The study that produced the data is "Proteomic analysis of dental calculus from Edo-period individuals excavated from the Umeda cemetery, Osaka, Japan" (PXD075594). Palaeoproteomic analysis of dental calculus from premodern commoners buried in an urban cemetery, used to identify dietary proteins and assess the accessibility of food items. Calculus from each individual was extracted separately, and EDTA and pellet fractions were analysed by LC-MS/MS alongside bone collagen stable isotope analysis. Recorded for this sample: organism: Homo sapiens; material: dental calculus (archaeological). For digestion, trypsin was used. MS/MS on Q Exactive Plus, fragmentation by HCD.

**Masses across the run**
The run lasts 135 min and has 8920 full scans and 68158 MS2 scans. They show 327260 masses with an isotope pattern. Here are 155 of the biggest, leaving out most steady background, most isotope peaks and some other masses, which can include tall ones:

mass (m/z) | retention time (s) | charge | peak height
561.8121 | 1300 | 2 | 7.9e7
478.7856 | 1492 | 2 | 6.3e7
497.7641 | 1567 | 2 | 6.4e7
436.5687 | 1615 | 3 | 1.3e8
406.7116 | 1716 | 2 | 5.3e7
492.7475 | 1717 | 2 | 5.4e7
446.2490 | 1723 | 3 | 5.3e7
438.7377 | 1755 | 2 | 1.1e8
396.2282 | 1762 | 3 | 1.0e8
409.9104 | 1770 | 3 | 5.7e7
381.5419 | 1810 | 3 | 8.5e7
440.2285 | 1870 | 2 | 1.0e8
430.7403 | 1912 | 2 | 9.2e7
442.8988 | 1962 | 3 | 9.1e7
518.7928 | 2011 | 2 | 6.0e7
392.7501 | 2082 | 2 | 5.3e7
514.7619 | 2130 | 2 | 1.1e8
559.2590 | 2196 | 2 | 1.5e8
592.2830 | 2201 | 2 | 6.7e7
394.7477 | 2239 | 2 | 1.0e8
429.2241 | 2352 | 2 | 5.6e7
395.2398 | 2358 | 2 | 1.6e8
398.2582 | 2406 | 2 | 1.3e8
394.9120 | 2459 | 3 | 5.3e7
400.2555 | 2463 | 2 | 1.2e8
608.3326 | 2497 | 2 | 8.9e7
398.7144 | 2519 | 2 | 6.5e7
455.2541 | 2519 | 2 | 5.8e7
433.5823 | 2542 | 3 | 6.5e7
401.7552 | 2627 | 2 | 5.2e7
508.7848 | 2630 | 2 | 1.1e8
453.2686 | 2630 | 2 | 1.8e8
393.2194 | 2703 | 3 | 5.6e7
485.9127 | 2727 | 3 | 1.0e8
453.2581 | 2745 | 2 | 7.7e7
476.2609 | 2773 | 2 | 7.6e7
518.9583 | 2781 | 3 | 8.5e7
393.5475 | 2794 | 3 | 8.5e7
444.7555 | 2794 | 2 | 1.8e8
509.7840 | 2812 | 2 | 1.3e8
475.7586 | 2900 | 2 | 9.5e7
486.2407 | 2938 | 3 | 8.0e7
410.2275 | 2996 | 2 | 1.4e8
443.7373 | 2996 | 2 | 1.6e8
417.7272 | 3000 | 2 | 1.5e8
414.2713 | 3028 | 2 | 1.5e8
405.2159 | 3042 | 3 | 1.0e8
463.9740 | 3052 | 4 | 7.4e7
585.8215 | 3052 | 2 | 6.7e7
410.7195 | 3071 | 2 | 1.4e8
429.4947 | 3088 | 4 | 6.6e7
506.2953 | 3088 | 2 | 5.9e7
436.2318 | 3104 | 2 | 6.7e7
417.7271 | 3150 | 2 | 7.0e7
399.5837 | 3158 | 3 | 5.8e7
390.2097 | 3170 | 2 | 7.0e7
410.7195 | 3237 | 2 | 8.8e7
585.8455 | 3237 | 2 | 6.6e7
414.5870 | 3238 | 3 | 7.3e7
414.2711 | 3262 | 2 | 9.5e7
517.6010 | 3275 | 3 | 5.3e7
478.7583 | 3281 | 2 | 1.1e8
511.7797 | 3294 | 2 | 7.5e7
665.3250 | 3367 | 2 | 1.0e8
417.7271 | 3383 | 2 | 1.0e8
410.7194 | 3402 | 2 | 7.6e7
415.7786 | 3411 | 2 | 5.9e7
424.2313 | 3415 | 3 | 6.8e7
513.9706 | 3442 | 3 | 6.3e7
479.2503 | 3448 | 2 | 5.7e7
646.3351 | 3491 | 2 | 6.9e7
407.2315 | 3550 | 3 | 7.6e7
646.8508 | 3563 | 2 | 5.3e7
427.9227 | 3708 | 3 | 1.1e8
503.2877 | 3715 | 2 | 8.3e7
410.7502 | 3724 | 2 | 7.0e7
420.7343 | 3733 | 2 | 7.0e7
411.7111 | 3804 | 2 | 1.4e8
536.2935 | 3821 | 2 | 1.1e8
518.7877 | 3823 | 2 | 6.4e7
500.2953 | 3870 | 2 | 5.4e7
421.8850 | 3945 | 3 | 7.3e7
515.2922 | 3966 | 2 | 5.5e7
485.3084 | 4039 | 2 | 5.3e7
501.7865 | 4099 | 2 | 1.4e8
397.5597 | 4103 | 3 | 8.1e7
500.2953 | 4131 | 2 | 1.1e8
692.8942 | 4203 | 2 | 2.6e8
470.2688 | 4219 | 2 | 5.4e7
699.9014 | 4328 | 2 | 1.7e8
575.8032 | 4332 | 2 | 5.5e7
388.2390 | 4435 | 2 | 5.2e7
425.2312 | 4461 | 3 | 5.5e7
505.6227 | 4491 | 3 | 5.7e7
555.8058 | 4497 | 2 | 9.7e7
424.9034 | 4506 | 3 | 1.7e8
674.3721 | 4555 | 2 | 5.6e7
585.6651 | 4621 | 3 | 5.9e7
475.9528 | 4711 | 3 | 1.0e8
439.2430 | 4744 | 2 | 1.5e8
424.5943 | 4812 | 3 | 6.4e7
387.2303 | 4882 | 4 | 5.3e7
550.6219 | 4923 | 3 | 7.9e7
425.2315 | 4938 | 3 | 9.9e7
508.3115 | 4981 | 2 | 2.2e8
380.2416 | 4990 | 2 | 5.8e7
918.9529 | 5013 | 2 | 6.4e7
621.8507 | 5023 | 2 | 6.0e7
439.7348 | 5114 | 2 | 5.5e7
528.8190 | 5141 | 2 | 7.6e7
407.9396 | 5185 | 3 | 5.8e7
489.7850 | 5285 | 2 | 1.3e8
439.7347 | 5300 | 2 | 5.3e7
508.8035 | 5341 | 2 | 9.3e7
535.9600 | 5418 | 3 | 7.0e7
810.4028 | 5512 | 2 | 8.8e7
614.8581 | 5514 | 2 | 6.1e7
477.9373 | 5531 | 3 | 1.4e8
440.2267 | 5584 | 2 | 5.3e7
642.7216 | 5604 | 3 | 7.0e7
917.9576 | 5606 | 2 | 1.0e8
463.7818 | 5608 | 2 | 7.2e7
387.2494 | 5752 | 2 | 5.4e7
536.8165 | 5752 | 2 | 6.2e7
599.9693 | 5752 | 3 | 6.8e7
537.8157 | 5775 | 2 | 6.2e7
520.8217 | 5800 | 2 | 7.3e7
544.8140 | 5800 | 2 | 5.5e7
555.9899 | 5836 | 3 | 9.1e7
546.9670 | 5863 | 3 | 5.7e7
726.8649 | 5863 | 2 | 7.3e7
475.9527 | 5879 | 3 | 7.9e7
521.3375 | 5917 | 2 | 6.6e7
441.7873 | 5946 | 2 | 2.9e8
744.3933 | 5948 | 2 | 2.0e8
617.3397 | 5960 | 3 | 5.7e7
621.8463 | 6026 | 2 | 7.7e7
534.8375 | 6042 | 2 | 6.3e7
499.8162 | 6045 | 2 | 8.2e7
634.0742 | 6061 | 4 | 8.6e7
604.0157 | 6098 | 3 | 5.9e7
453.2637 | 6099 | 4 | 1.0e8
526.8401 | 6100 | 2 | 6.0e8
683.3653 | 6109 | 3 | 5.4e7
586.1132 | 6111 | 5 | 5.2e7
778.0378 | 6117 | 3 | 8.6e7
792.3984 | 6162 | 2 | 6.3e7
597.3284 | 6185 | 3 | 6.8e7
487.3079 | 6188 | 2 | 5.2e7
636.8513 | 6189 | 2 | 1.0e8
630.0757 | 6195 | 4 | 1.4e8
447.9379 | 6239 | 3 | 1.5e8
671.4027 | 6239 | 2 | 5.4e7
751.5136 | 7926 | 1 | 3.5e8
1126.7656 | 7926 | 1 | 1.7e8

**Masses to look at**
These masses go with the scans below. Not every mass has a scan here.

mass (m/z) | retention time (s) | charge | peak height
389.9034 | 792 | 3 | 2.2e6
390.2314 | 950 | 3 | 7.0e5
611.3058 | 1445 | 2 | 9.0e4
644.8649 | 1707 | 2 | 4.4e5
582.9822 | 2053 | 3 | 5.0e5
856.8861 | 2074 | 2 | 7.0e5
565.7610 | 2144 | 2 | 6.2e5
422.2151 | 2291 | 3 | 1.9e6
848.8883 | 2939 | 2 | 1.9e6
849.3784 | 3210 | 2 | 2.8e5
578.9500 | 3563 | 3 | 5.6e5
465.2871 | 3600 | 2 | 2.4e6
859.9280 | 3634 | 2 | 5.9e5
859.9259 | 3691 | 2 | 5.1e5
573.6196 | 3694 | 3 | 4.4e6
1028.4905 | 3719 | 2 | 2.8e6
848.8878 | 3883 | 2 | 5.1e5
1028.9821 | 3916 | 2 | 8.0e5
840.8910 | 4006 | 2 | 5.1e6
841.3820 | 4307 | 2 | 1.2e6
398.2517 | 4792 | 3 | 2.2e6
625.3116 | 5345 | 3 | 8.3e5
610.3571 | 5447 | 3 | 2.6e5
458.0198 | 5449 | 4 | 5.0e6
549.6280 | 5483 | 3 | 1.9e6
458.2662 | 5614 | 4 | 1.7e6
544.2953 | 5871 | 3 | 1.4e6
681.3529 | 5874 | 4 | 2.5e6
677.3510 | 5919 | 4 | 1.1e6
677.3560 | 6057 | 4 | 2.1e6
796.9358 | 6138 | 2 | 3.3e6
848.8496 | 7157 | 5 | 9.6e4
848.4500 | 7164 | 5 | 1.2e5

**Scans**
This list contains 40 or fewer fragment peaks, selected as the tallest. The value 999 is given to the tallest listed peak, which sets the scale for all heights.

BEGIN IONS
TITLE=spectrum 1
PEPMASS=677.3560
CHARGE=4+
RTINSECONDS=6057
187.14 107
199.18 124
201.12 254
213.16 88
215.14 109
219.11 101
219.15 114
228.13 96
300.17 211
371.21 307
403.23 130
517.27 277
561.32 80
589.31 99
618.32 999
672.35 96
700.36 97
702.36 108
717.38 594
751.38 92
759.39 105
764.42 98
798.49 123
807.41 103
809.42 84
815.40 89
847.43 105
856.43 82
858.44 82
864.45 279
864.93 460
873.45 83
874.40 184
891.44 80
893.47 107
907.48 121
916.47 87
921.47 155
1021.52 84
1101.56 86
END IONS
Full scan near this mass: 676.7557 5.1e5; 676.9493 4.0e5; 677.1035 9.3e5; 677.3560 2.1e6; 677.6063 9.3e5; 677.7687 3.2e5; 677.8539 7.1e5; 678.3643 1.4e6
Peak labels: 618.32 y5, 717.38 y6, 864.93 b16(2+), 864.45 y7, 517.27 y4, 201.12 internal VT, 874.40 b8, 921.47 b17(2+), 403.23 y3, 702.36 b6, 847.43 y7-17, 807.41 b15(2+), 700.36 y6-17, 228.13 internal VQ, 213.16 internal LV, 1101.56 b10
Candidates:
1. AMTERLGDKVQLVGDDLFVTNVER as its M+1 isotope	probable, 90%

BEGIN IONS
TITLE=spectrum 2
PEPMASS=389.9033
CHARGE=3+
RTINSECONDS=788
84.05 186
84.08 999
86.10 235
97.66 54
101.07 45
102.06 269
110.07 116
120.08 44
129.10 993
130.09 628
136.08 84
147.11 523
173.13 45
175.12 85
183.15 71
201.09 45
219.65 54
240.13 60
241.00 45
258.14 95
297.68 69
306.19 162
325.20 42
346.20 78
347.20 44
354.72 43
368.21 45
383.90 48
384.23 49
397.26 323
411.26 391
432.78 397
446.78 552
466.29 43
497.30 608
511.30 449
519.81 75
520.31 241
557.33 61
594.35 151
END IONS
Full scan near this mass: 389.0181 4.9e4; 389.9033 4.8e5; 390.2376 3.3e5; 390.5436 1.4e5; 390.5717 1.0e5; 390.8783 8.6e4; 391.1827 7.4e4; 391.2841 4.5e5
Peak labels: 84.08 imm K-17, 129.10 y1-18, 130.09 y1-17, 446.78 b8(2+), 147.11 y1, 511.30 b9(2+), 411.26 b7(2+), 102.06 imm E, 86.10 imm L/I, 84.05 imm E-18, 306.19 b5(2+), 594.35 b5-17, 258.14 y2-18, 346.20 b6-17(2+), 297.68 b5-17(2+), 557.33 y5, 384.23 prec-17(3+), 383.90 prec-18(3+), 201.09 internal AE, 101.07 imm Q, 347.20 y3, 354.72 b6(2+), 466.29 b4-17
Candidates:
1. ARRVQPLAEK	confident, 99%

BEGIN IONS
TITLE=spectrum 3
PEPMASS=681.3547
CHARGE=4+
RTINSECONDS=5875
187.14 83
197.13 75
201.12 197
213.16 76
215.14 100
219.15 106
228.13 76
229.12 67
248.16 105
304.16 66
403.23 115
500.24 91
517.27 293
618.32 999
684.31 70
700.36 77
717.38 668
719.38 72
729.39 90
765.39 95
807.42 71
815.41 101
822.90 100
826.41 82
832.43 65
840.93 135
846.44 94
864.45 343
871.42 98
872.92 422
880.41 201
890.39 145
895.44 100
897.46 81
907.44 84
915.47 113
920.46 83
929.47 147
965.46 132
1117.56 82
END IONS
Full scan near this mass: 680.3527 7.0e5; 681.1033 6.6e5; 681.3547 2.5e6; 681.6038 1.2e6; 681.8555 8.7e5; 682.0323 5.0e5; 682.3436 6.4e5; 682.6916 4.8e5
Peak labels: 618.32 y5, 717.38 y6, 872.92 b16(2+), 864.45 y7, 517.27 y4, 201.12 internal VT, 929.47 b17(2+), 890.39 b8, 403.23 y3, 815.41 b15(2+), 846.44 y7-18, 729.39 b13(2+), 920.46 b17-18(2+), 1117.56 b10, 700.36 y6-17, 228.13 internal VQ, 213.16 internal LV, 229.12 internal DL, 304.16 y2
Candidates:
1. AM(ox)TERLGDKVQLVGDDLFVTNVER as its M+1 isotope	probable, 90%

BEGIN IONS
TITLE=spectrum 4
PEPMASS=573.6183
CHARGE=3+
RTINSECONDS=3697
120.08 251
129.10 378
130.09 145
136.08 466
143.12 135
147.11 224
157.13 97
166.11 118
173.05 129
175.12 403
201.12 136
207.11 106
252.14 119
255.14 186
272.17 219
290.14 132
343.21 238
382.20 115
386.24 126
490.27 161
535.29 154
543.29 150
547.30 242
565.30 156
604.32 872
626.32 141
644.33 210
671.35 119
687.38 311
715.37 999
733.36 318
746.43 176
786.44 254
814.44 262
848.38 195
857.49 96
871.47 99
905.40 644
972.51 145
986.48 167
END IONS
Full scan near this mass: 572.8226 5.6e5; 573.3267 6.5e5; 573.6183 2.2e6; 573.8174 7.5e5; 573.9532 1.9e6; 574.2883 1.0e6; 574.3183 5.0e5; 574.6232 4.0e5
Peak labels: 715.37 b7, 604.32 y6, 905.40 y9, 175.12 y1, 733.36 y7, 687.38 a7, 814.44 b8, 786.44 a8, 120.08 imm F, 547.30 y5, 343.21 y3, 272.17 y2, 644.33 b6, 848.38 y8, 255.14 y2-17, 986.48 b10, 490.27 y4, 543.29 b5, 626.32 b6-18, 173.05 internal GD, 871.47 b9
Candidates:
1. SRGLETAVGDEGGFAPR	confident, 99%

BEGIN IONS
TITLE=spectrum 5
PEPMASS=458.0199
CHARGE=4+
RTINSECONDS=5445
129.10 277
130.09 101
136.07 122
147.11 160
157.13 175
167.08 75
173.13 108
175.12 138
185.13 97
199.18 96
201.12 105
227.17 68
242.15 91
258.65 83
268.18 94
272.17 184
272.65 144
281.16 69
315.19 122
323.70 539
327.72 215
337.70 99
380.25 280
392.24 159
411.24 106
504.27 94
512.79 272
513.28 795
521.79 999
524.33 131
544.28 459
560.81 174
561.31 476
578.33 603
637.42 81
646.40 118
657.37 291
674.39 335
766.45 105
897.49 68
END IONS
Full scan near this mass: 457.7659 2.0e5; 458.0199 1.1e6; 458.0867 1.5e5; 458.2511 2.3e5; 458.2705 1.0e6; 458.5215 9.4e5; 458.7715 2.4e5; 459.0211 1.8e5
Peak labels: 521.79 y8(2+), 513.28 y8-17(2+), 578.33 y9(2+), 561.31 b4, 544.28 b4-17, 674.39 b5, 657.37 b5-17, 512.79 y8-18(2+), 327.72 y5(2+), 272.17 y2, 392.24 y6(2+), 272.65 b4-17(2+), 175.12 y1, 524.33 y4-17, 646.40 a5, 411.24 y3-17, 766.45 y6-17, 337.70 b5(2+), 199.18 internal IL-28, 268.18 b2-17, 242.15 internal LQ, 281.16 b4(2+), 227.17 internal IL, 897.49 y7-17
Candidates:
1. KRFEILQMELLRPR	confident, 99%

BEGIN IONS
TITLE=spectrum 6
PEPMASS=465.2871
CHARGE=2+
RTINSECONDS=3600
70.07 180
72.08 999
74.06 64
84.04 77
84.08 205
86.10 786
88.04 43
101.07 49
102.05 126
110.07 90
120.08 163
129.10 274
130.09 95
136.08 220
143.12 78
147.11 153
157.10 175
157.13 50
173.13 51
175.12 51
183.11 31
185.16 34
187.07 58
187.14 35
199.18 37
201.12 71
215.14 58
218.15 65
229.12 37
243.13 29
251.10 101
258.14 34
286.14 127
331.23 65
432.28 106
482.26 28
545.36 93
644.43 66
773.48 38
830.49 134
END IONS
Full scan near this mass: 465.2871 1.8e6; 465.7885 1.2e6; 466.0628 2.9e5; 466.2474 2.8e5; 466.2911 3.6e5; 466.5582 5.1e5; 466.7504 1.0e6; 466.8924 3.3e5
Peak labels: 72.08 imm V, 86.10 imm L/I, 129.10 a2, 84.08 imm K-17, 157.10 b2, 147.11 y1, 830.49 y8, 286.14 b3, 102.05 imm E, 432.28 y4, 130.09 y1-17, 545.36 y5, 84.04 imm E-18, 201.12 y2-17, 644.43 y6, 218.15 y2, 331.23 y3, 74.06 imm T, 187.07 internal GE, 215.14 internal IT, 773.48 y7, 229.12 internal EV, 187.14 internal IT-28, 258.14 a3
Candidates:
1. VGEVITLAK	confident, 99%

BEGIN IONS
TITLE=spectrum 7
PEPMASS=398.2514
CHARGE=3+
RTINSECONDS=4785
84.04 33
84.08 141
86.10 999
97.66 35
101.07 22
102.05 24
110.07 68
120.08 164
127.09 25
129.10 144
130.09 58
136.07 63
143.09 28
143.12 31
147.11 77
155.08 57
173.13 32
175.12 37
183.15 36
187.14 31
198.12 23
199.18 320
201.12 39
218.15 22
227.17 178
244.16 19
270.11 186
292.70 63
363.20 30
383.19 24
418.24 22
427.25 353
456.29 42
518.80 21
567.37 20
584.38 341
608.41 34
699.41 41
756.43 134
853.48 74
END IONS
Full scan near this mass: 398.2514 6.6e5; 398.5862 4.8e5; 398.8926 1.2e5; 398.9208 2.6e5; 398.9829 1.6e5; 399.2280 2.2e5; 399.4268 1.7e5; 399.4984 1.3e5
Peak labels: 86.10 imm L/I, 427.25 y8(2+), 584.38 y5, 199.18 a2, 270.11 internal PGD, 227.17 b2, 129.10 y1-18, 84.08 imm K-17, 756.43 y7, 147.11 y1, 853.48 y8, 292.70 y5(2+), 130.09 y1-17, 155.08 internal PG, 699.41 y6, 201.12 y2-17, 127.09 internal PG-28, 383.19 internal LPGD, 218.15 y2, 418.24 y8-18(2+)
Candidates:
1. ILLPGDPLRAK	confident, 99%

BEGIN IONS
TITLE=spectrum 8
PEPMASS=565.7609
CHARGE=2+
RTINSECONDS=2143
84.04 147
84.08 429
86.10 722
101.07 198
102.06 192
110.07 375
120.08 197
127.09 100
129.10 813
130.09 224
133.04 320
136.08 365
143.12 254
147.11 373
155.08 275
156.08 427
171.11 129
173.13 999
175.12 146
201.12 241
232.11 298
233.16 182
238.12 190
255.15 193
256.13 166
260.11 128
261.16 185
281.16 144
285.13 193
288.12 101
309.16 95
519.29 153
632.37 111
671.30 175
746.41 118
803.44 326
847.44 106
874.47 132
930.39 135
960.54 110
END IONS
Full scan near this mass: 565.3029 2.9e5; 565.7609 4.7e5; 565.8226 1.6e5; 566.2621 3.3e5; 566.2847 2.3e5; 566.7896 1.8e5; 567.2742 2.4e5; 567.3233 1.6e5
Peak labels: 173.13 a2, 156.08 y1, 110.07 imm H, 133.04 imm C(cam), 201.12 b2, 255.15 y2, 102.06 imm E, 671.30 y6, 84.04 imm E-18, 930.39 y8, 288.12 internal EAS
Candidates:
1. TVC(cam)VEASEVH	likely, 65%
2. none of these	unlikely, 35%

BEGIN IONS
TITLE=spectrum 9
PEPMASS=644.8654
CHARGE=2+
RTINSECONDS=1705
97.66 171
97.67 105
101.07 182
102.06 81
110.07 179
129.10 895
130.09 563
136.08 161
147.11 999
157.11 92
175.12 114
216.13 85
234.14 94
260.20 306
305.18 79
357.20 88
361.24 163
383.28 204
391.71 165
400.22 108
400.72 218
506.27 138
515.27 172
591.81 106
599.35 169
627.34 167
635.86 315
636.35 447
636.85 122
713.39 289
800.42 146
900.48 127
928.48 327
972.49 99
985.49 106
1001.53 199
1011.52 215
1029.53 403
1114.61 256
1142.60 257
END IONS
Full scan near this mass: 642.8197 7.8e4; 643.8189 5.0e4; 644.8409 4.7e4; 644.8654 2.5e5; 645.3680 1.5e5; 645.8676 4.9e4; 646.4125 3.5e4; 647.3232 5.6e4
Peak labels: 147.11 y1, 129.10 y1-18, 130.09 y1-17, 636.35 prec-17(2+), 1029.53 b9, 928.48 b8, 635.86 prec-18(2+), 260.20 y2, 713.39 b6, 1142.60 b10, 1114.61 y10-18, 400.72 b7(2+), 1011.52 b9-18, 383.28 b3, 1001.53 y9-18, 101.07 imm Q, 515.27 b9(2+), 599.35 b5, 391.71 b7-18(2+), 361.24 y3, 800.42 b7, 506.27 b9-18(2+), 357.20 b6(2+), 102.06 imm E
Candidates:
1. RIISENSQTLK	confident, 99%

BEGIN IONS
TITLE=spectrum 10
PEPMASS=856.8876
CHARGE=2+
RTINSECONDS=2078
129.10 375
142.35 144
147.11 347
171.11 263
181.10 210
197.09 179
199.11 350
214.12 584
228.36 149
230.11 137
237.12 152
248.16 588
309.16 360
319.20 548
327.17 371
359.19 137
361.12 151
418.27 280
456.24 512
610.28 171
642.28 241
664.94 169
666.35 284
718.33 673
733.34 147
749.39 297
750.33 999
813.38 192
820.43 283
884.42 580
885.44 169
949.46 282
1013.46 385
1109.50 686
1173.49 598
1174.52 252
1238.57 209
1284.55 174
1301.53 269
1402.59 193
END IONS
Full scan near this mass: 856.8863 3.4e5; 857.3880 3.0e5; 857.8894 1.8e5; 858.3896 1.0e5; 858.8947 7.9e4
Peak labels: 750.33 y13(2+), 1109.50 y10-64, 718.33 y13-64(2+), 1173.49 y10, 248.16 y2, 214.12 b2, 884.42 y8, 319.20 y3, 1013.46 y9, 129.10 y1-18, 327.17 internal PTQ, 309.16 internal PTQ-18, 199.11 internal PT, 147.11 y1, 749.39 y7-64, 666.35 y6, 820.43 y8-64, 949.46 y9-64, 418.27 y4, 1301.53 y11, 171.11 internal VA, 642.28 y11-18(2+), 181.10 internal PT-18, 1402.59 y12, 813.38 y7, 197.09 b2-17, 1284.55 y11-17, 361.12 internal C(cam)EA, 230.11 internal TQ
Candidates:
1. VNPTQC(cam)EAM(ox)TM(ox)VATK	confident, 99%

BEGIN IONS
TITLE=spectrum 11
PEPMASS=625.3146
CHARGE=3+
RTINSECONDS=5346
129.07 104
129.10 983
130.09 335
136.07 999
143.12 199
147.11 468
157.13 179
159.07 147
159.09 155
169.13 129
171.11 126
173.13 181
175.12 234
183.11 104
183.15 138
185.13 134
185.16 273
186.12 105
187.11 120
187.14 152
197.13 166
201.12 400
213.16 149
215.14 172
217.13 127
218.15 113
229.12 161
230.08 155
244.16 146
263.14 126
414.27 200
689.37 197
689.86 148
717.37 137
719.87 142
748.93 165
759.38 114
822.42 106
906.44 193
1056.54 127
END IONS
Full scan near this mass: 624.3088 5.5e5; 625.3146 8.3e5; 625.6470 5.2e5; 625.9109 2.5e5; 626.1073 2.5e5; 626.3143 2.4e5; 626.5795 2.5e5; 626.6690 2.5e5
Peak labels: nothing assigned
Candidates: no peptide assigned

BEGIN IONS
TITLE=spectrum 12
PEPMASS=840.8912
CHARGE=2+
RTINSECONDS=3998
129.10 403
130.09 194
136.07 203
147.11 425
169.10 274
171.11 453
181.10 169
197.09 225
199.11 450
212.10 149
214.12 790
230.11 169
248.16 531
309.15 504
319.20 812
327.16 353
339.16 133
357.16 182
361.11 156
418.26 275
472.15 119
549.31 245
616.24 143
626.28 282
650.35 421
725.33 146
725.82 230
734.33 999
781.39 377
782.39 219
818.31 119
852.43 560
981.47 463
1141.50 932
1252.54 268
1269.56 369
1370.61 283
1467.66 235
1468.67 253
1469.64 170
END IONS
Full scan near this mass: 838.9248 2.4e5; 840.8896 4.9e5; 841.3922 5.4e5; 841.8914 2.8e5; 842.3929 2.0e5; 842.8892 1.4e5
Compared with scan 10, this peptide measures about 31.99 Da lighter. The peaks in common include that scan's b2, y1, y2, y3 and y4. Shifted by that mass: that scan's y7 to 781.39, y8 to 852.43, y9 to 981.47, y10 to 1141.50, y11 to 1269.56.
Peak labels: 734.33 y13(2+), 1141.50 y10, 319.20 y3, 214.12 b2, 852.43 y8, 248.16 y2, 309.15 internal PTQ-18, 981.47 y9, 171.11 internal VA, 199.11 internal PT, 147.11 y1, 650.35 y6, 129.10 y1-18, 781.39 y7, 1269.56 y11, 327.16 internal PTQ, 1370.61 y12, 626.28 y11-18(2+), 418.26 y4, 1252.54 y11-17, 1468.67 y13+i, 549.31 y5, 1467.66 y13, 725.82 y13-17(2+), 197.09 b2-17, 130.09 y1-17, 230.11 internal TQ, 181.10 internal PT-18, 361.11 internal C(cam)EA, 212.10 internal NP, 725.33 y13-18(2+), 616.24 internal PTQC(cam)E
Candidates:
1. VNPTQC(cam)EAMTMVATK	confident, 99%

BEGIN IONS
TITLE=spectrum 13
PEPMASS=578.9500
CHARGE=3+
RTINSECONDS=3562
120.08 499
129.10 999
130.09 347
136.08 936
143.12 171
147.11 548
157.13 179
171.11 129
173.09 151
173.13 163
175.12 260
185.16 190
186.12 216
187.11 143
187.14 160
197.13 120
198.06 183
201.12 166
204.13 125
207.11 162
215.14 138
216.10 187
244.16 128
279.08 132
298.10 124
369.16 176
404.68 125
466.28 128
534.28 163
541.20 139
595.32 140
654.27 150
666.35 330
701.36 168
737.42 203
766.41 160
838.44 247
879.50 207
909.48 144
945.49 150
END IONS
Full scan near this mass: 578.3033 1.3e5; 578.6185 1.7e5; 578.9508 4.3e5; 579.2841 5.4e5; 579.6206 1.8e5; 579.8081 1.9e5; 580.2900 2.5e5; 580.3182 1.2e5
Peak labels: 129.10 y1-18, 136.08 imm Y, 147.11 y1, 130.09 y1-17, 666.35 y5, 838.44 y7, 369.16 b6-18(2+), 909.48 y8, 595.32 y4, 541.20 b4, 466.28 y3, 404.68 b7-18(2+), 298.10 b2
Candidates:
1. HC(cam)GWLTAATAAEYRK	confident, 99%

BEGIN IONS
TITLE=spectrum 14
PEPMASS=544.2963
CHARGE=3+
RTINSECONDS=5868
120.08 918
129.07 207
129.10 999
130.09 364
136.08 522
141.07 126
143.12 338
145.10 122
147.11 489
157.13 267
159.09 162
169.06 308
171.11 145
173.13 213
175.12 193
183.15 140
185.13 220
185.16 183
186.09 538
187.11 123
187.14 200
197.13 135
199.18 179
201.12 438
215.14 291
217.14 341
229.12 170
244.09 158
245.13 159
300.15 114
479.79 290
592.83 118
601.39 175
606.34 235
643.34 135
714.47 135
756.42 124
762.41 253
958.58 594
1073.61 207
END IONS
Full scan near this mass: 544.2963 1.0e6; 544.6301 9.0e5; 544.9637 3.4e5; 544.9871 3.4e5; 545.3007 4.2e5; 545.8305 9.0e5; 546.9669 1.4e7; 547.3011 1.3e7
Peak labels: 129.10 y1-18, 120.08 imm F, 958.58 y8, 186.09 b2, 147.11 y1, 130.09 y1-17, 169.06 b2-17, 479.79 y8(2+), 1073.61 y9, 592.83 y10-17(2+)
Candidates:
1. GQMLQDPFLNALRK	probable, 90%

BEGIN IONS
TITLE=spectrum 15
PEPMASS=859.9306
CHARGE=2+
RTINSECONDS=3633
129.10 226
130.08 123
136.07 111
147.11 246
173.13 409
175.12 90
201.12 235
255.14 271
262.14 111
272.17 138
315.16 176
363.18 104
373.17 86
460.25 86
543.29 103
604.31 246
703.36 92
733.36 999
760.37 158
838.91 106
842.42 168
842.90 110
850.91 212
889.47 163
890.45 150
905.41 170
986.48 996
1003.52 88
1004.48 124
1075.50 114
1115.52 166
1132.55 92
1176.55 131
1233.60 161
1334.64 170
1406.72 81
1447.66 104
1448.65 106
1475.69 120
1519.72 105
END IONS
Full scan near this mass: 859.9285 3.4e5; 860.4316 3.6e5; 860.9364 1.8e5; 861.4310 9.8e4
The same neutral mass as scan 4, at another charge. Shared peaks include scan 4's b5, b10, y1, y2, y6, y7 and y9.
Peak labels: 733.36 y7, 986.48 b10, 255.14 y2-17, 604.31 y6, 850.91 prec-18(2+), 905.41 y9, 1115.52 b11, 272.17 y2, 1176.55 y12, 1004.48 y10, 1475.69 y15, 1075.50 y11, 1448.65 b15+i, 1447.66 b15, 543.29 b5, 175.12 y1
Candidates:
1. SRGLETAVGDEGGFAPR	confident, 99%

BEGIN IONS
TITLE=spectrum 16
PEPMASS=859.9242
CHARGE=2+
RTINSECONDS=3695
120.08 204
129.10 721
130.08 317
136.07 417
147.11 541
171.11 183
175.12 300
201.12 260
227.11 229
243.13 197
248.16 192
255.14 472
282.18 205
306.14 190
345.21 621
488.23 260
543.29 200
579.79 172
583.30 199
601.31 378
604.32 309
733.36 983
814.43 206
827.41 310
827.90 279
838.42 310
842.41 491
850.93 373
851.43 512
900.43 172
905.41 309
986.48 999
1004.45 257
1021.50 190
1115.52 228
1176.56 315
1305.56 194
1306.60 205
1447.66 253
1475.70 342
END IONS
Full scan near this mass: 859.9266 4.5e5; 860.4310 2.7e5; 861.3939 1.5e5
The same neutral mass as scan 4, at another charge and at about the same time. Shared peaks include that scan's b5, b8, b10, y1, y6, y7 and y9.
Peak labels: 986.48 b10, 733.36 y7, 255.14 y2-17, 1475.70 y15, 1176.56 y12, 604.32 y6, 905.41 y9, 175.12 y1, 1447.66 b15, 227.11 b2-17, 1115.52 b11, 814.43 b8, 120.08 imm F, 543.29 b5, 243.13 internal LE, 171.11 internal GL
Candidates:
1. SRGLETAVGDEGGFAPR	probable, 90%

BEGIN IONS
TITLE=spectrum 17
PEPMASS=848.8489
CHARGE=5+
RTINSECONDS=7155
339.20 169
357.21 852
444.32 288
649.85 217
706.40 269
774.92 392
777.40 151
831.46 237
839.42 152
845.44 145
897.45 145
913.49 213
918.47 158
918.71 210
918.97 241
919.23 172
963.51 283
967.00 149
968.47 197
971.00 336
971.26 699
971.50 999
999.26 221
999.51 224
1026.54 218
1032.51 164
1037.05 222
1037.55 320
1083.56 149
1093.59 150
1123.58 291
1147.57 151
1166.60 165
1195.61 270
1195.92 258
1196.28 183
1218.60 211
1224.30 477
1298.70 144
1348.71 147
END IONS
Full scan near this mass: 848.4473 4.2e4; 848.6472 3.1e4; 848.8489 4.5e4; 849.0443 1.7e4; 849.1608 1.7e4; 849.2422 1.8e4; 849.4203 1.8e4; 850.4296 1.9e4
Peak labels: 357.21 b3, 1224.30 y31(3+), 774.92 y14(2+), 1037.55 y18(2+)+i, 444.32 y4, 963.51 y17(2+), 706.40 y13(2+), 831.46 y15(2+), 1037.05 y18(2+), 649.85 y12(2+), 339.20 b3-18, 1093.59 y19(2+), 1298.70 y12
Candidates:
1. VKEPISSEYQYLREDLTLFTYLHLAADRPQTDALLK as its M+3 isotope	likely, 70%
2. VKEPISSEYQ(deam)YLREDLTLFTYLHLAADRPQTDALLK as its M+2 isotope	unlikely, 20%
The extra dalton could be deamidation or an isotope peak.

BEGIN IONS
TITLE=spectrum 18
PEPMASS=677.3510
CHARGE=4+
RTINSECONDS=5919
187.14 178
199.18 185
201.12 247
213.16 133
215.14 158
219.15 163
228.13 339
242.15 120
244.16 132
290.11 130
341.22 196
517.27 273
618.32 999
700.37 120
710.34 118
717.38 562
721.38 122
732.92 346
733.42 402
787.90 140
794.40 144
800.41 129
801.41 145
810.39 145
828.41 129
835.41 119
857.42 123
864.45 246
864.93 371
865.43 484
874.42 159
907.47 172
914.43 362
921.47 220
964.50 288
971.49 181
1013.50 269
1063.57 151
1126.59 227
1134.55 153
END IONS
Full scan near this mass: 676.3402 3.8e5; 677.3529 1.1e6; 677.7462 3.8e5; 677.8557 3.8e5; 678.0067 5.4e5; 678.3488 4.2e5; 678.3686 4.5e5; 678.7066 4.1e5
Peak labels: 618.32 y5, 717.38 y6, 865.43 b16(2+)+i, 864.93 b16(2+), 517.27 y4, 864.45 y7, 921.47 b17(2+), 341.22 internal VQL, 907.47 y16-18(2+), 801.41 b22(3+), 794.40 y14-17(2+), 721.38 b13(2+), 700.37 y6-17
Candidates:
1. AMTERLGDKVQLVGDDLFVTNVER as its M+1 isotope	probable, 85%
2. none of these	unlikely, 15%

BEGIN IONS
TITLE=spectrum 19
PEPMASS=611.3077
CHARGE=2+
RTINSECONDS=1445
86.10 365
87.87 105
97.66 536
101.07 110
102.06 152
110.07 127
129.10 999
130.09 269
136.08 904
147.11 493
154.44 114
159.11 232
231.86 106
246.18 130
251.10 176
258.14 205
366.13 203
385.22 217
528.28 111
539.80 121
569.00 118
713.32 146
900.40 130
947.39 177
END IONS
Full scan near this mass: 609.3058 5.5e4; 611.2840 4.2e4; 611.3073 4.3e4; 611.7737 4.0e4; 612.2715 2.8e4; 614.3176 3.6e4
Peak labels: nothing assigned
Candidates: unknown

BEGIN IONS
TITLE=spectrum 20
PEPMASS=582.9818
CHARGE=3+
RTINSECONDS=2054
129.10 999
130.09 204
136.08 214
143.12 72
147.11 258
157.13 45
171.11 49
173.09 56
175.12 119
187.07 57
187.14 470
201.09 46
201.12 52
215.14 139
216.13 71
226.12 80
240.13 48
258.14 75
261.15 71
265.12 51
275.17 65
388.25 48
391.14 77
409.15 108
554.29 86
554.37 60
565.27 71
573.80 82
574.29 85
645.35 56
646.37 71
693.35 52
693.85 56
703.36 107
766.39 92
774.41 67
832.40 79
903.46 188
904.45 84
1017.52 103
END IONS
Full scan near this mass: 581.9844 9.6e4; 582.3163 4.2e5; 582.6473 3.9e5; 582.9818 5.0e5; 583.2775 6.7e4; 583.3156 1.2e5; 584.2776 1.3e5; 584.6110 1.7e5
Peak labels: 129.10 y1-18, 187.14 a2, 147.11 y1, 130.09 y1-17, 215.14 b2, 703.36 y6, 766.39 y14(2+), 832.40 y7, 258.14 y2-17, 275.17 y2, 693.85 y13-17(2+), 693.35 y13-18(2+), 388.25 y3
Candidates:
1. TIKEGVSKAEAEDIQK as its M+1 isotope	probable, 90%

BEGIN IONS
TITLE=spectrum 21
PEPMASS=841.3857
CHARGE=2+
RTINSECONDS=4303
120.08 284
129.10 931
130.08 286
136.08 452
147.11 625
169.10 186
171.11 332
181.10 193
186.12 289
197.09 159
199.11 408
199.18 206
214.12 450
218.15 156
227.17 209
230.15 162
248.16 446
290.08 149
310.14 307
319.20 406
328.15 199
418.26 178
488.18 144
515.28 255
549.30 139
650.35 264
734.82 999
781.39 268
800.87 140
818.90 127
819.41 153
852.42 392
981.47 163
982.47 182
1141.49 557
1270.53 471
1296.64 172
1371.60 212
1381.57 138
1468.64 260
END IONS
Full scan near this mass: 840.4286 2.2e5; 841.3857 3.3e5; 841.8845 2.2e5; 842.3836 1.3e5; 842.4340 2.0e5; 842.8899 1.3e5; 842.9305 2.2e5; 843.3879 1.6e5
Relative to scan 12, the neutral mass is about 0.99 Da heavier. Recurring here: that scan's y3, y4, y5, y6, y7, y8, y9 and y10. Shifted by that mass, divided by the ion's charge: that scan's y11 to 1270.53, y12 to 1371.60, y13 to 1468.64, y13(2+) to 734.82.
Peak labels: 734.82 y13(2+), 129.10 y1-18, 147.11 y1, 1141.49 y10, 1270.53 y11, 214.12 b2, 248.16 y2, 199.11 internal PT, 319.20 y3, 852.42 y8, 171.11 internal VA, 310.14 internal PTQ(deam)-18, 186.12 a2, 130.08 y1-17, 781.39 y7, 650.35 y6, 1468.64 y13, 1371.60 y12, 328.15 internal PTQ(deam), 181.10 internal PT-18, 982.47 y9+i, 418.26 y4, 981.47 y9, 230.15 y2-18, 197.09 b2-17, 290.08 internal Q(deam)C(cam), 488.18 internal PTQ(deam)C(cam), 549.30 y5
Candidates:
1. VNPTQ(deam)C(cam)EAMTMVATK	confident, 99%

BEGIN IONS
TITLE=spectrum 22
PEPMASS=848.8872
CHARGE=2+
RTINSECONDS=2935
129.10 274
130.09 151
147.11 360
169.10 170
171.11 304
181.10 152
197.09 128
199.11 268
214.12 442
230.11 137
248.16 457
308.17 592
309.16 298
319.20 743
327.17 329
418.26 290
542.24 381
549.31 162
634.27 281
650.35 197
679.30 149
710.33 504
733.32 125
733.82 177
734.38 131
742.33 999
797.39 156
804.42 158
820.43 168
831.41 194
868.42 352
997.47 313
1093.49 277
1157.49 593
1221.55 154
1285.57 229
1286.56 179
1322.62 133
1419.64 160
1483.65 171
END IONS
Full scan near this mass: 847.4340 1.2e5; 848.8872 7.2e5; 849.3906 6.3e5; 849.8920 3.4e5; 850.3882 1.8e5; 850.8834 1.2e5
Relative to scan 10, this peptide measures about 16.00 Da lighter. Shared peaks include that scan's b2, y1, y2, y3 and y4. Moved by the same mass: that scan's y6 to 650.35, y7 to 797.39, y8 to 868.42, y9 to 997.47, y10 to 1157.49.
Peak labels: 742.33 y13(2+), 319.20 y3, 1157.49 y10, 710.33 y13-64(2+), 248.16 y2, 214.12 b2, 147.11 y1, 868.42 y8, 327.17 internal PTQ, 997.47 y9, 171.11 internal VA, 309.16 internal PTQ-18, 418.26 y4, 634.27 y11-18(2+), 1093.49 y10-64, 129.10 y1-18, 199.11 internal PT, 650.35 y6, 733.82 y13-17(2+), 1483.65 y13, 549.31 y5, 804.42 y8-64, 797.39 y7, 1221.55 y11-64, 181.10 internal PT-18, 130.09 y1-17, 230.11 internal TQ, 197.09 b2-17, 733.32 y13-18(2+)
Candidates:
1. VNPTQC(cam)EAM(ox)TMVATK	confident, 99%

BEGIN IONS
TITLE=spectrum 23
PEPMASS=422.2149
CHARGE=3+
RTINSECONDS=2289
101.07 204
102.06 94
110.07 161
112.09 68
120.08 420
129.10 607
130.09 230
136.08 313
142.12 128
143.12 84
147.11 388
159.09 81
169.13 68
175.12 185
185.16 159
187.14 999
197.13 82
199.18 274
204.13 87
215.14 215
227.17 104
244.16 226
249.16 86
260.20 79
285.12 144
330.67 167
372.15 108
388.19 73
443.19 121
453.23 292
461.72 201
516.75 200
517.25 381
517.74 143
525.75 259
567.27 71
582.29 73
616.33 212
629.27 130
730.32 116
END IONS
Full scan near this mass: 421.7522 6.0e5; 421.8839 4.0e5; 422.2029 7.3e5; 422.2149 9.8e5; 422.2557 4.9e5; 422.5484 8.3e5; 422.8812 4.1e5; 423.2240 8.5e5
Peak labels: 187.14 a2, 120.08 imm F, 525.75 y8(2+), 215.14 b2, 101.07 imm Q, 461.72 y7(2+), 516.75 y8-18(2+), 175.12 y1, 330.67 y5(2+), 102.06 imm E, 197.13 b2-18, 388.19 y6(2+), 582.29 y9(2+), 112.09 imm R-17
Candidates:
1. TLQFDEEARR	confident, 99%

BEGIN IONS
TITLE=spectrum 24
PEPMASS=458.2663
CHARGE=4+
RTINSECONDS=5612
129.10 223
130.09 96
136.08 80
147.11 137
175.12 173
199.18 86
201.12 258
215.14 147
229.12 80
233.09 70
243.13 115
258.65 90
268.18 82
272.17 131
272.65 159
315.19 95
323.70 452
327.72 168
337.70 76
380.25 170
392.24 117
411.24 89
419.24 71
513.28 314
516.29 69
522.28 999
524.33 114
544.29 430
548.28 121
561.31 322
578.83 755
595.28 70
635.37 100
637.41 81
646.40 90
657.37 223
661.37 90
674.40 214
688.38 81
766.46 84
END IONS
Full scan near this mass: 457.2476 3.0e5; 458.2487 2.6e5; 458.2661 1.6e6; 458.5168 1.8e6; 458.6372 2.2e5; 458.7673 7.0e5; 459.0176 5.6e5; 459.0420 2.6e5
Against scan 5, this peptide measures about 0.99 Da heavier. The peaks in common include scan 5's b4, b5, b5(2+), y1, y2, y5(2+) and y6(2+). Moved by the same mass, divided by the ion's charge: scan 5's y8(2+) to 522.28, y9(2+) to 578.83.
Peak labels: 522.28 y8(2+), 578.83 y9(2+), 544.29 b4-17, 561.31 b4, 513.28 y8-18(2+), 657.37 b5-17, 674.40 b5, 175.12 y1, 327.72 y5(2+), 272.65 b4-17(2+), 215.14 internal EI-28, 272.17 y2, 392.24 y6(2+), 243.13 internal EI, 524.33 y4-17, 635.37 y10(2+), 646.40 a5, 411.24 y3-17, 766.46 y6-17, 268.18 b2-17, 637.41 y5-17, 337.70 b5(2+)
Candidates:
1. KRFEILQ(deam)MELLRPR	probable, 95%

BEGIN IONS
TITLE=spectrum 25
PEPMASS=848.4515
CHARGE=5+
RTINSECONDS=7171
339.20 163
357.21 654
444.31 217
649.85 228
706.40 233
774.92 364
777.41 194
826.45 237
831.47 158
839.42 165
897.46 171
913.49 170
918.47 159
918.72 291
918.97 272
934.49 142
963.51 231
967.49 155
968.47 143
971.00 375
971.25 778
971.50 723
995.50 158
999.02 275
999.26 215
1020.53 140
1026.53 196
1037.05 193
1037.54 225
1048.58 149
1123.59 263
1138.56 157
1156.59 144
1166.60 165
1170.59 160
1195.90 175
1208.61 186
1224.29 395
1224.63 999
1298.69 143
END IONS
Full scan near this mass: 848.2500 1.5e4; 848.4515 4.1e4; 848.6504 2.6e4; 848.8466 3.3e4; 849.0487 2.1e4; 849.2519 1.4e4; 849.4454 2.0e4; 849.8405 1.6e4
Peak labels: 1224.63 y31(3+)+i, 357.21 b3, 1224.29 y31(3+), 774.92 y14(2+), 706.40 y13(2+), 963.51 y17(2+), 649.85 y12(2+), 444.31 y4, 1026.53 b17(2+), 1037.05 y18(2+), 339.20 b3-18, 831.47 y15(2+), 967.49 b16-17(2+), 1156.59 b19(2+), 1298.69 y12
Candidates:
1. VKEPISSEYQYLREDLTLFTYLHLAADRPQTDALLK as its M+1 isotope	probable, 90%

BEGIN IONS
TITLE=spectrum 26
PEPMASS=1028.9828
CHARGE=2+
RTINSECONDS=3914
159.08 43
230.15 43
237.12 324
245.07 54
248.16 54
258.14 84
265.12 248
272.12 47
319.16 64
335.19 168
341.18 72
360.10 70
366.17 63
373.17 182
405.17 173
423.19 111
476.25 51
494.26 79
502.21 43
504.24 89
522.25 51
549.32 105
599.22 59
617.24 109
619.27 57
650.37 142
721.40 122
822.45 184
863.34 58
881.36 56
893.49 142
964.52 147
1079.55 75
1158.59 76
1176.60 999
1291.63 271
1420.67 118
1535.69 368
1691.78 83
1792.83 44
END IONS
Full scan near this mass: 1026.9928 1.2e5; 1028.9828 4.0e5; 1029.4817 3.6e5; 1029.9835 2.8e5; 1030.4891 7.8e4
Peak labels: 1176.60 y12, 1535.69 y15, 237.12 a2, 1291.63 y13, 265.12 b2, 822.45 y8, 373.17 internal TGVD, 405.17 b4-18, 335.19 y3, 964.52 y10, 893.49 y9, 650.37 y6, 721.40 y7, 1420.67 y14, 423.19 b4, 549.32 y5, 504.24 b5-18, 258.14 internal TGV, 1691.78 y17, 494.26 a5, 1158.59 y12-18, 1079.55 y11, 360.10 internal DQ(deam)D, 366.17 b3, 863.34 b8-18, 619.27 b6-18, 881.36 b8, 248.16 y2, 245.07 internal DQ(deam), 522.25 b5, 272.12 internal GVD, 1792.83 y18, 230.15 y2-18, 159.08 internal TG
Candidates:
1. TYTGVDQ(deam)DPDAATATTLSTK	confident, 99%

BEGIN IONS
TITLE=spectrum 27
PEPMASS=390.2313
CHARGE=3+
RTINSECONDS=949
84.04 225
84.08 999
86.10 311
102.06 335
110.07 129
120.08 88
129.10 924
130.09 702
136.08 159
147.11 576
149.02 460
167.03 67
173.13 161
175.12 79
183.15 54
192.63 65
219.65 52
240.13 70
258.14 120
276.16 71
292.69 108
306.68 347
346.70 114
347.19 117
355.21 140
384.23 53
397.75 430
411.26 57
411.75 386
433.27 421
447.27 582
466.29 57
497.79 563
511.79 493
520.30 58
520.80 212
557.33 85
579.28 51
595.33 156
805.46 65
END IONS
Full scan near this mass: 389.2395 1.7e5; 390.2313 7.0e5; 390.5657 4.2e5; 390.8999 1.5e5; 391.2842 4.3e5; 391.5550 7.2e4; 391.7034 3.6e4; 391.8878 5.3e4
Relative to scan 2, this peptide measures about 0.98 Da heavier. The peaks in common include scan 2's y1, y3 and y5. Shifted by that mass, divided by the ion's charge: that scan's b5(2+) to 306.68, b6(2+) to 355.21, b7(2+) to 411.75, b8(2+) to 447.27, b9(2+) to 511.79.
Peak labels: 84.08 imm K-17, 129.10 y1-18, 130.09 y1-17, 447.27 b8(2+), 147.11 y1, 511.79 b9(2+), 411.75 b7(2+), 306.68 b5(2+), 102.06 imm E, 86.10 imm L/I, 84.04 imm E-18, 595.33 b5-17, 355.21 b6(2+), 258.14 y2-18, 347.19 y3, 346.70 b6-17(2+), 557.33 y5, 276.16 y2, 192.63 b3(2+), 805.46 b7-17, 466.29 b4-17, 384.23 prec-18(3+)
Candidates:
1. ARRVQ(deam)PLAEK	confident, 98%

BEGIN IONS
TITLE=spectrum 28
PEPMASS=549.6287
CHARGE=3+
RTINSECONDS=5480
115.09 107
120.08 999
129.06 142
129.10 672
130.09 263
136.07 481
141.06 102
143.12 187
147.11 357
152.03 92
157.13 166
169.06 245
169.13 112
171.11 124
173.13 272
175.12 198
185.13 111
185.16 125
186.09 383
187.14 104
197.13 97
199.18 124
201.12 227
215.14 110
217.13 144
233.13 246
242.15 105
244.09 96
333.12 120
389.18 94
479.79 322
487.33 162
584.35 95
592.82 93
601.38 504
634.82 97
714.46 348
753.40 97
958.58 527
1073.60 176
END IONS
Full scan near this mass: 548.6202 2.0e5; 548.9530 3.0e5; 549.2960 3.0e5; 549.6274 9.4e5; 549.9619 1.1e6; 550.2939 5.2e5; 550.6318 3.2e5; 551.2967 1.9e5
Against scan 14, the neutral mass is about 16.00 Da heavier. Recurring here: scan 14's b2, y1, y8, y8(2+) and y9.
Peak labels: 120.08 imm F, 129.10 y1-18, 958.58 y8, 601.38 y5, 186.09 b2, 147.11 y1, 714.46 y6, 479.79 y8(2+), 130.09 y1-17, 169.06 b2-17, 1073.60 y9, 157.13 internal AL-28, 487.33 y4, 333.12 b3, 185.13 internal AL, 242.15 internal LQ, 244.09 internal QD, 584.35 y5-17, 389.18 internal QM(ox)L, 592.82 y10-17(2+)
Candidates:
1. GQM(ox)LQDPFLNALRK	confident, 99%

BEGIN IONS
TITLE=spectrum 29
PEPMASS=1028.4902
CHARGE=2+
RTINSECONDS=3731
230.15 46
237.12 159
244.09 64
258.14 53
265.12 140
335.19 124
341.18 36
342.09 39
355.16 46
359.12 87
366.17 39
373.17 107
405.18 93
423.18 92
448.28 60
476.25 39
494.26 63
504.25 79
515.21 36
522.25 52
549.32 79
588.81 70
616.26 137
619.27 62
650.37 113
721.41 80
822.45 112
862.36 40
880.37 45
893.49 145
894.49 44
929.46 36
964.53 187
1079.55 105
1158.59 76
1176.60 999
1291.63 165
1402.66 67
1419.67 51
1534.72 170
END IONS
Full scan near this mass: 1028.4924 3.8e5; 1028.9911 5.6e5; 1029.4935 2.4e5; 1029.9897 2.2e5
Against scan 26, the neutral mass is about 0.99 Da lighter. Recurring here: that scan's y6, y7, y8, y9, y10, y11, y12 and y13. Moved by the same mass: scan 26's b8 to 880.37, y14 to 1419.67, y15 to 1534.72.
Peak labels: 1176.60 y12, 964.53 y10, 1534.72 y15, 1291.63 y13, 237.12 a2, 893.49 y9, 265.12 b2, 335.19 y3, 650.37 y6, 822.45 y8, 373.17 internal TGVD, 1079.55 y11, 405.18 b4-18, 423.18 b4, 359.12 internal DQD, 721.41 y7, 504.25 b5-18, 549.32 y5, 1158.59 y12-18, 588.81 y12(2+), 1402.66 y14-17, 244.09 internal DQ, 494.26 a5, 619.27 b6-18, 448.28 y4, 258.14 internal TGV, 522.25 b5, 1419.67 y14, 230.15 y2-18, 355.16 internal PDAA, 880.37 b8, 862.36 b8-18, 366.17 b3
Candidates:
1. TYTGVDQDPDAATATTLSTK	confident, 99%

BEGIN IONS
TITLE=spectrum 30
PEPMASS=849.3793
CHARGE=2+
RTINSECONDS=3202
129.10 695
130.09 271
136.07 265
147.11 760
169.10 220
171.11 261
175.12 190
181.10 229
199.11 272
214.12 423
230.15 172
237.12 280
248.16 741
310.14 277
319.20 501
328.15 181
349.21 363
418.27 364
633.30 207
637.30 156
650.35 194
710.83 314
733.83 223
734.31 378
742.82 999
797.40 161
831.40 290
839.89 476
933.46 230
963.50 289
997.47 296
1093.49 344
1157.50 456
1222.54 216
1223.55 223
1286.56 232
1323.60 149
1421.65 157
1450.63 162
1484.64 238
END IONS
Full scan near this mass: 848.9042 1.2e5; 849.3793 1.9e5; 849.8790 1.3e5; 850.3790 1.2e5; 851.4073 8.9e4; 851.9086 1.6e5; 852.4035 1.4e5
Relative to scan 22, the neutral mass is about 0.98 Da heavier. Shared peaks include scan 22's y1, y2, y3, y4, y6, y7, y9 and y10. Shifted by that mass, divided by the ion's charge: that scan's y13 to 1484.64, y13(2+) to 742.82.
Peak labels: 742.82 y13(2+), 147.11 y1, 248.16 y2, 129.10 y1-18, 319.20 y3, 1157.50 y10, 214.12 b2, 734.31 y13-17(2+), 418.27 y4, 1093.49 y10-64, 997.47 y9, 310.14 internal PTQ(deam)-18, 199.11 internal PT, 130.09 y1-17, 171.11 internal VA, 1484.64 y13, 1286.56 y11, 181.10 internal PT-18, 1223.55 y11-64+i, 1222.54 y11-64, 650.35 y6, 328.15 internal PTQ(deam), 230.15 y2-18, 797.40 y7
Candidates:
1. VNPTQ(deam)C(cam)EAM(ox)TMVATK	confident, 98%

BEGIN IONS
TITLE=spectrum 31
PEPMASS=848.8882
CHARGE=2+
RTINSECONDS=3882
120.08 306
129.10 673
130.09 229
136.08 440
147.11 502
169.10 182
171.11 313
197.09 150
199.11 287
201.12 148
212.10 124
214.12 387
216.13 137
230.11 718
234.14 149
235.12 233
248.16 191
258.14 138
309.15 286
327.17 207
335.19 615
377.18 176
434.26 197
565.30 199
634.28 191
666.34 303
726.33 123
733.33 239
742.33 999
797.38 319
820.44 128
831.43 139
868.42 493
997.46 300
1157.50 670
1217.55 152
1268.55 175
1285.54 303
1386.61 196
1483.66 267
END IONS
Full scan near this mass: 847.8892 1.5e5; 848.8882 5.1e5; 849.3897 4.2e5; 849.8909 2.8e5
The same precursor as scan 22, but 16 min later. A modification may sit on another residue here, which would move the fragments between the two sites. Shared peaks include that scan's y1, y2, y7, y8, y9, y10, y13 and y13(2+).
Peak labels: 742.33 y13(2+), 230.11 internal TQ, 129.10 y1-18, 1157.50 y10, 147.11 y1, 868.42 y8, 214.12 b2, 797.38 y7, 171.11 internal VA, 1285.54 y11, 666.34 y6, 997.46 y9, 199.11 internal PT, 309.15 internal PTQ-18, 1483.66 y13, 733.33 y13-18(2+), 130.09 y1-17, 327.17 internal PTQ, 565.30 y5, 1386.61 y12, 248.16 y2, 634.28 y11-18(2+), 197.09 b2-17, 212.10 internal NP
Candidates:
1. VNPTQC(cam)EAMTM(ox)VATK	confident, 99%

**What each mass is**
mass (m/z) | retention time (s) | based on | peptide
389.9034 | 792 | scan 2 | ARRVQPLAEK
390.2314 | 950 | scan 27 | ARRVQ(deam)PLAEK
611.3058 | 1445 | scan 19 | unlabelled
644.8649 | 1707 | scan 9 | RIISENSQTLK
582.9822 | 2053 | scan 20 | TIKEGVSKAEAEDIQK as its M+1 isotope
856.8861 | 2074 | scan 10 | VNPTQC(cam)EAM(ox)TM(ox)VATK
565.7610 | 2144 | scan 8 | TVC(cam)VEASEVH (uncertain)
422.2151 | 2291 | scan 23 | TLQFDEEARR
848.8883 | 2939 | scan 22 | VNPTQC(cam)EAM(ox)TMVATK
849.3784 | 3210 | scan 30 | VNPTQ(deam)C(cam)EAM(ox)TMVATK
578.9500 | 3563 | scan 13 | HC(cam)GWLTAATAAEYRK
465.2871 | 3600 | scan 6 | VGEVITLAK
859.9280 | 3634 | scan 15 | SRGLETAVGDEGGFAPR
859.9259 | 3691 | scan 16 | SRGLETAVGDEGGFAPR
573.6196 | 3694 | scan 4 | SRGLETAVGDEGGFAPR
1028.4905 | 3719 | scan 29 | TYTGVDQDPDAATATTLSTK
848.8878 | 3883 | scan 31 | VNPTQC(cam)EAMTM(ox)VATK
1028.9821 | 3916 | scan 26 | TYTGVDQ(deam)DPDAATATTLSTK
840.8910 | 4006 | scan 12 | VNPTQC(cam)EAMTMVATK
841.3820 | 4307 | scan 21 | VNPTQ(deam)C(cam)EAMTMVATK
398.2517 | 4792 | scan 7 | ILLPGDPLRAK
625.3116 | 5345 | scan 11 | unlabelled
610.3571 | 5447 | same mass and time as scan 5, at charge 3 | KRFEILQMELLRPR
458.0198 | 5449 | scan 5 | KRFEILQMELLRPR
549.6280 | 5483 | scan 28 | GQM(ox)LQDPFLNALRK
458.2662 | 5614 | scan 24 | KRFEILQ(deam)MELLRPR
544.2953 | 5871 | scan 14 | GQMLQDPFLNALRK
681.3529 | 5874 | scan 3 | AM(ox)TERLGDKVQLVGDDLFVTNVER as its M+1 isotope
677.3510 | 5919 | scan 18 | AMTERLGDKVQLVGDDLFVTNVER as its M+1 isotope
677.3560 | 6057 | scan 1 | AMTERLGDKVQLVGDDLFVTNVER as its M+1 isotope
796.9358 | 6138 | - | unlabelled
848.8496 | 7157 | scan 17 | VKEPISSEYQYLREDLTLFTYLHLAADRPQTDALLK as its M+3 isotope (uncertain)
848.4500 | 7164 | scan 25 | VKEPISSEYQYLREDLTLFTYLHLAADRPQTDALLK as its M+1 isotope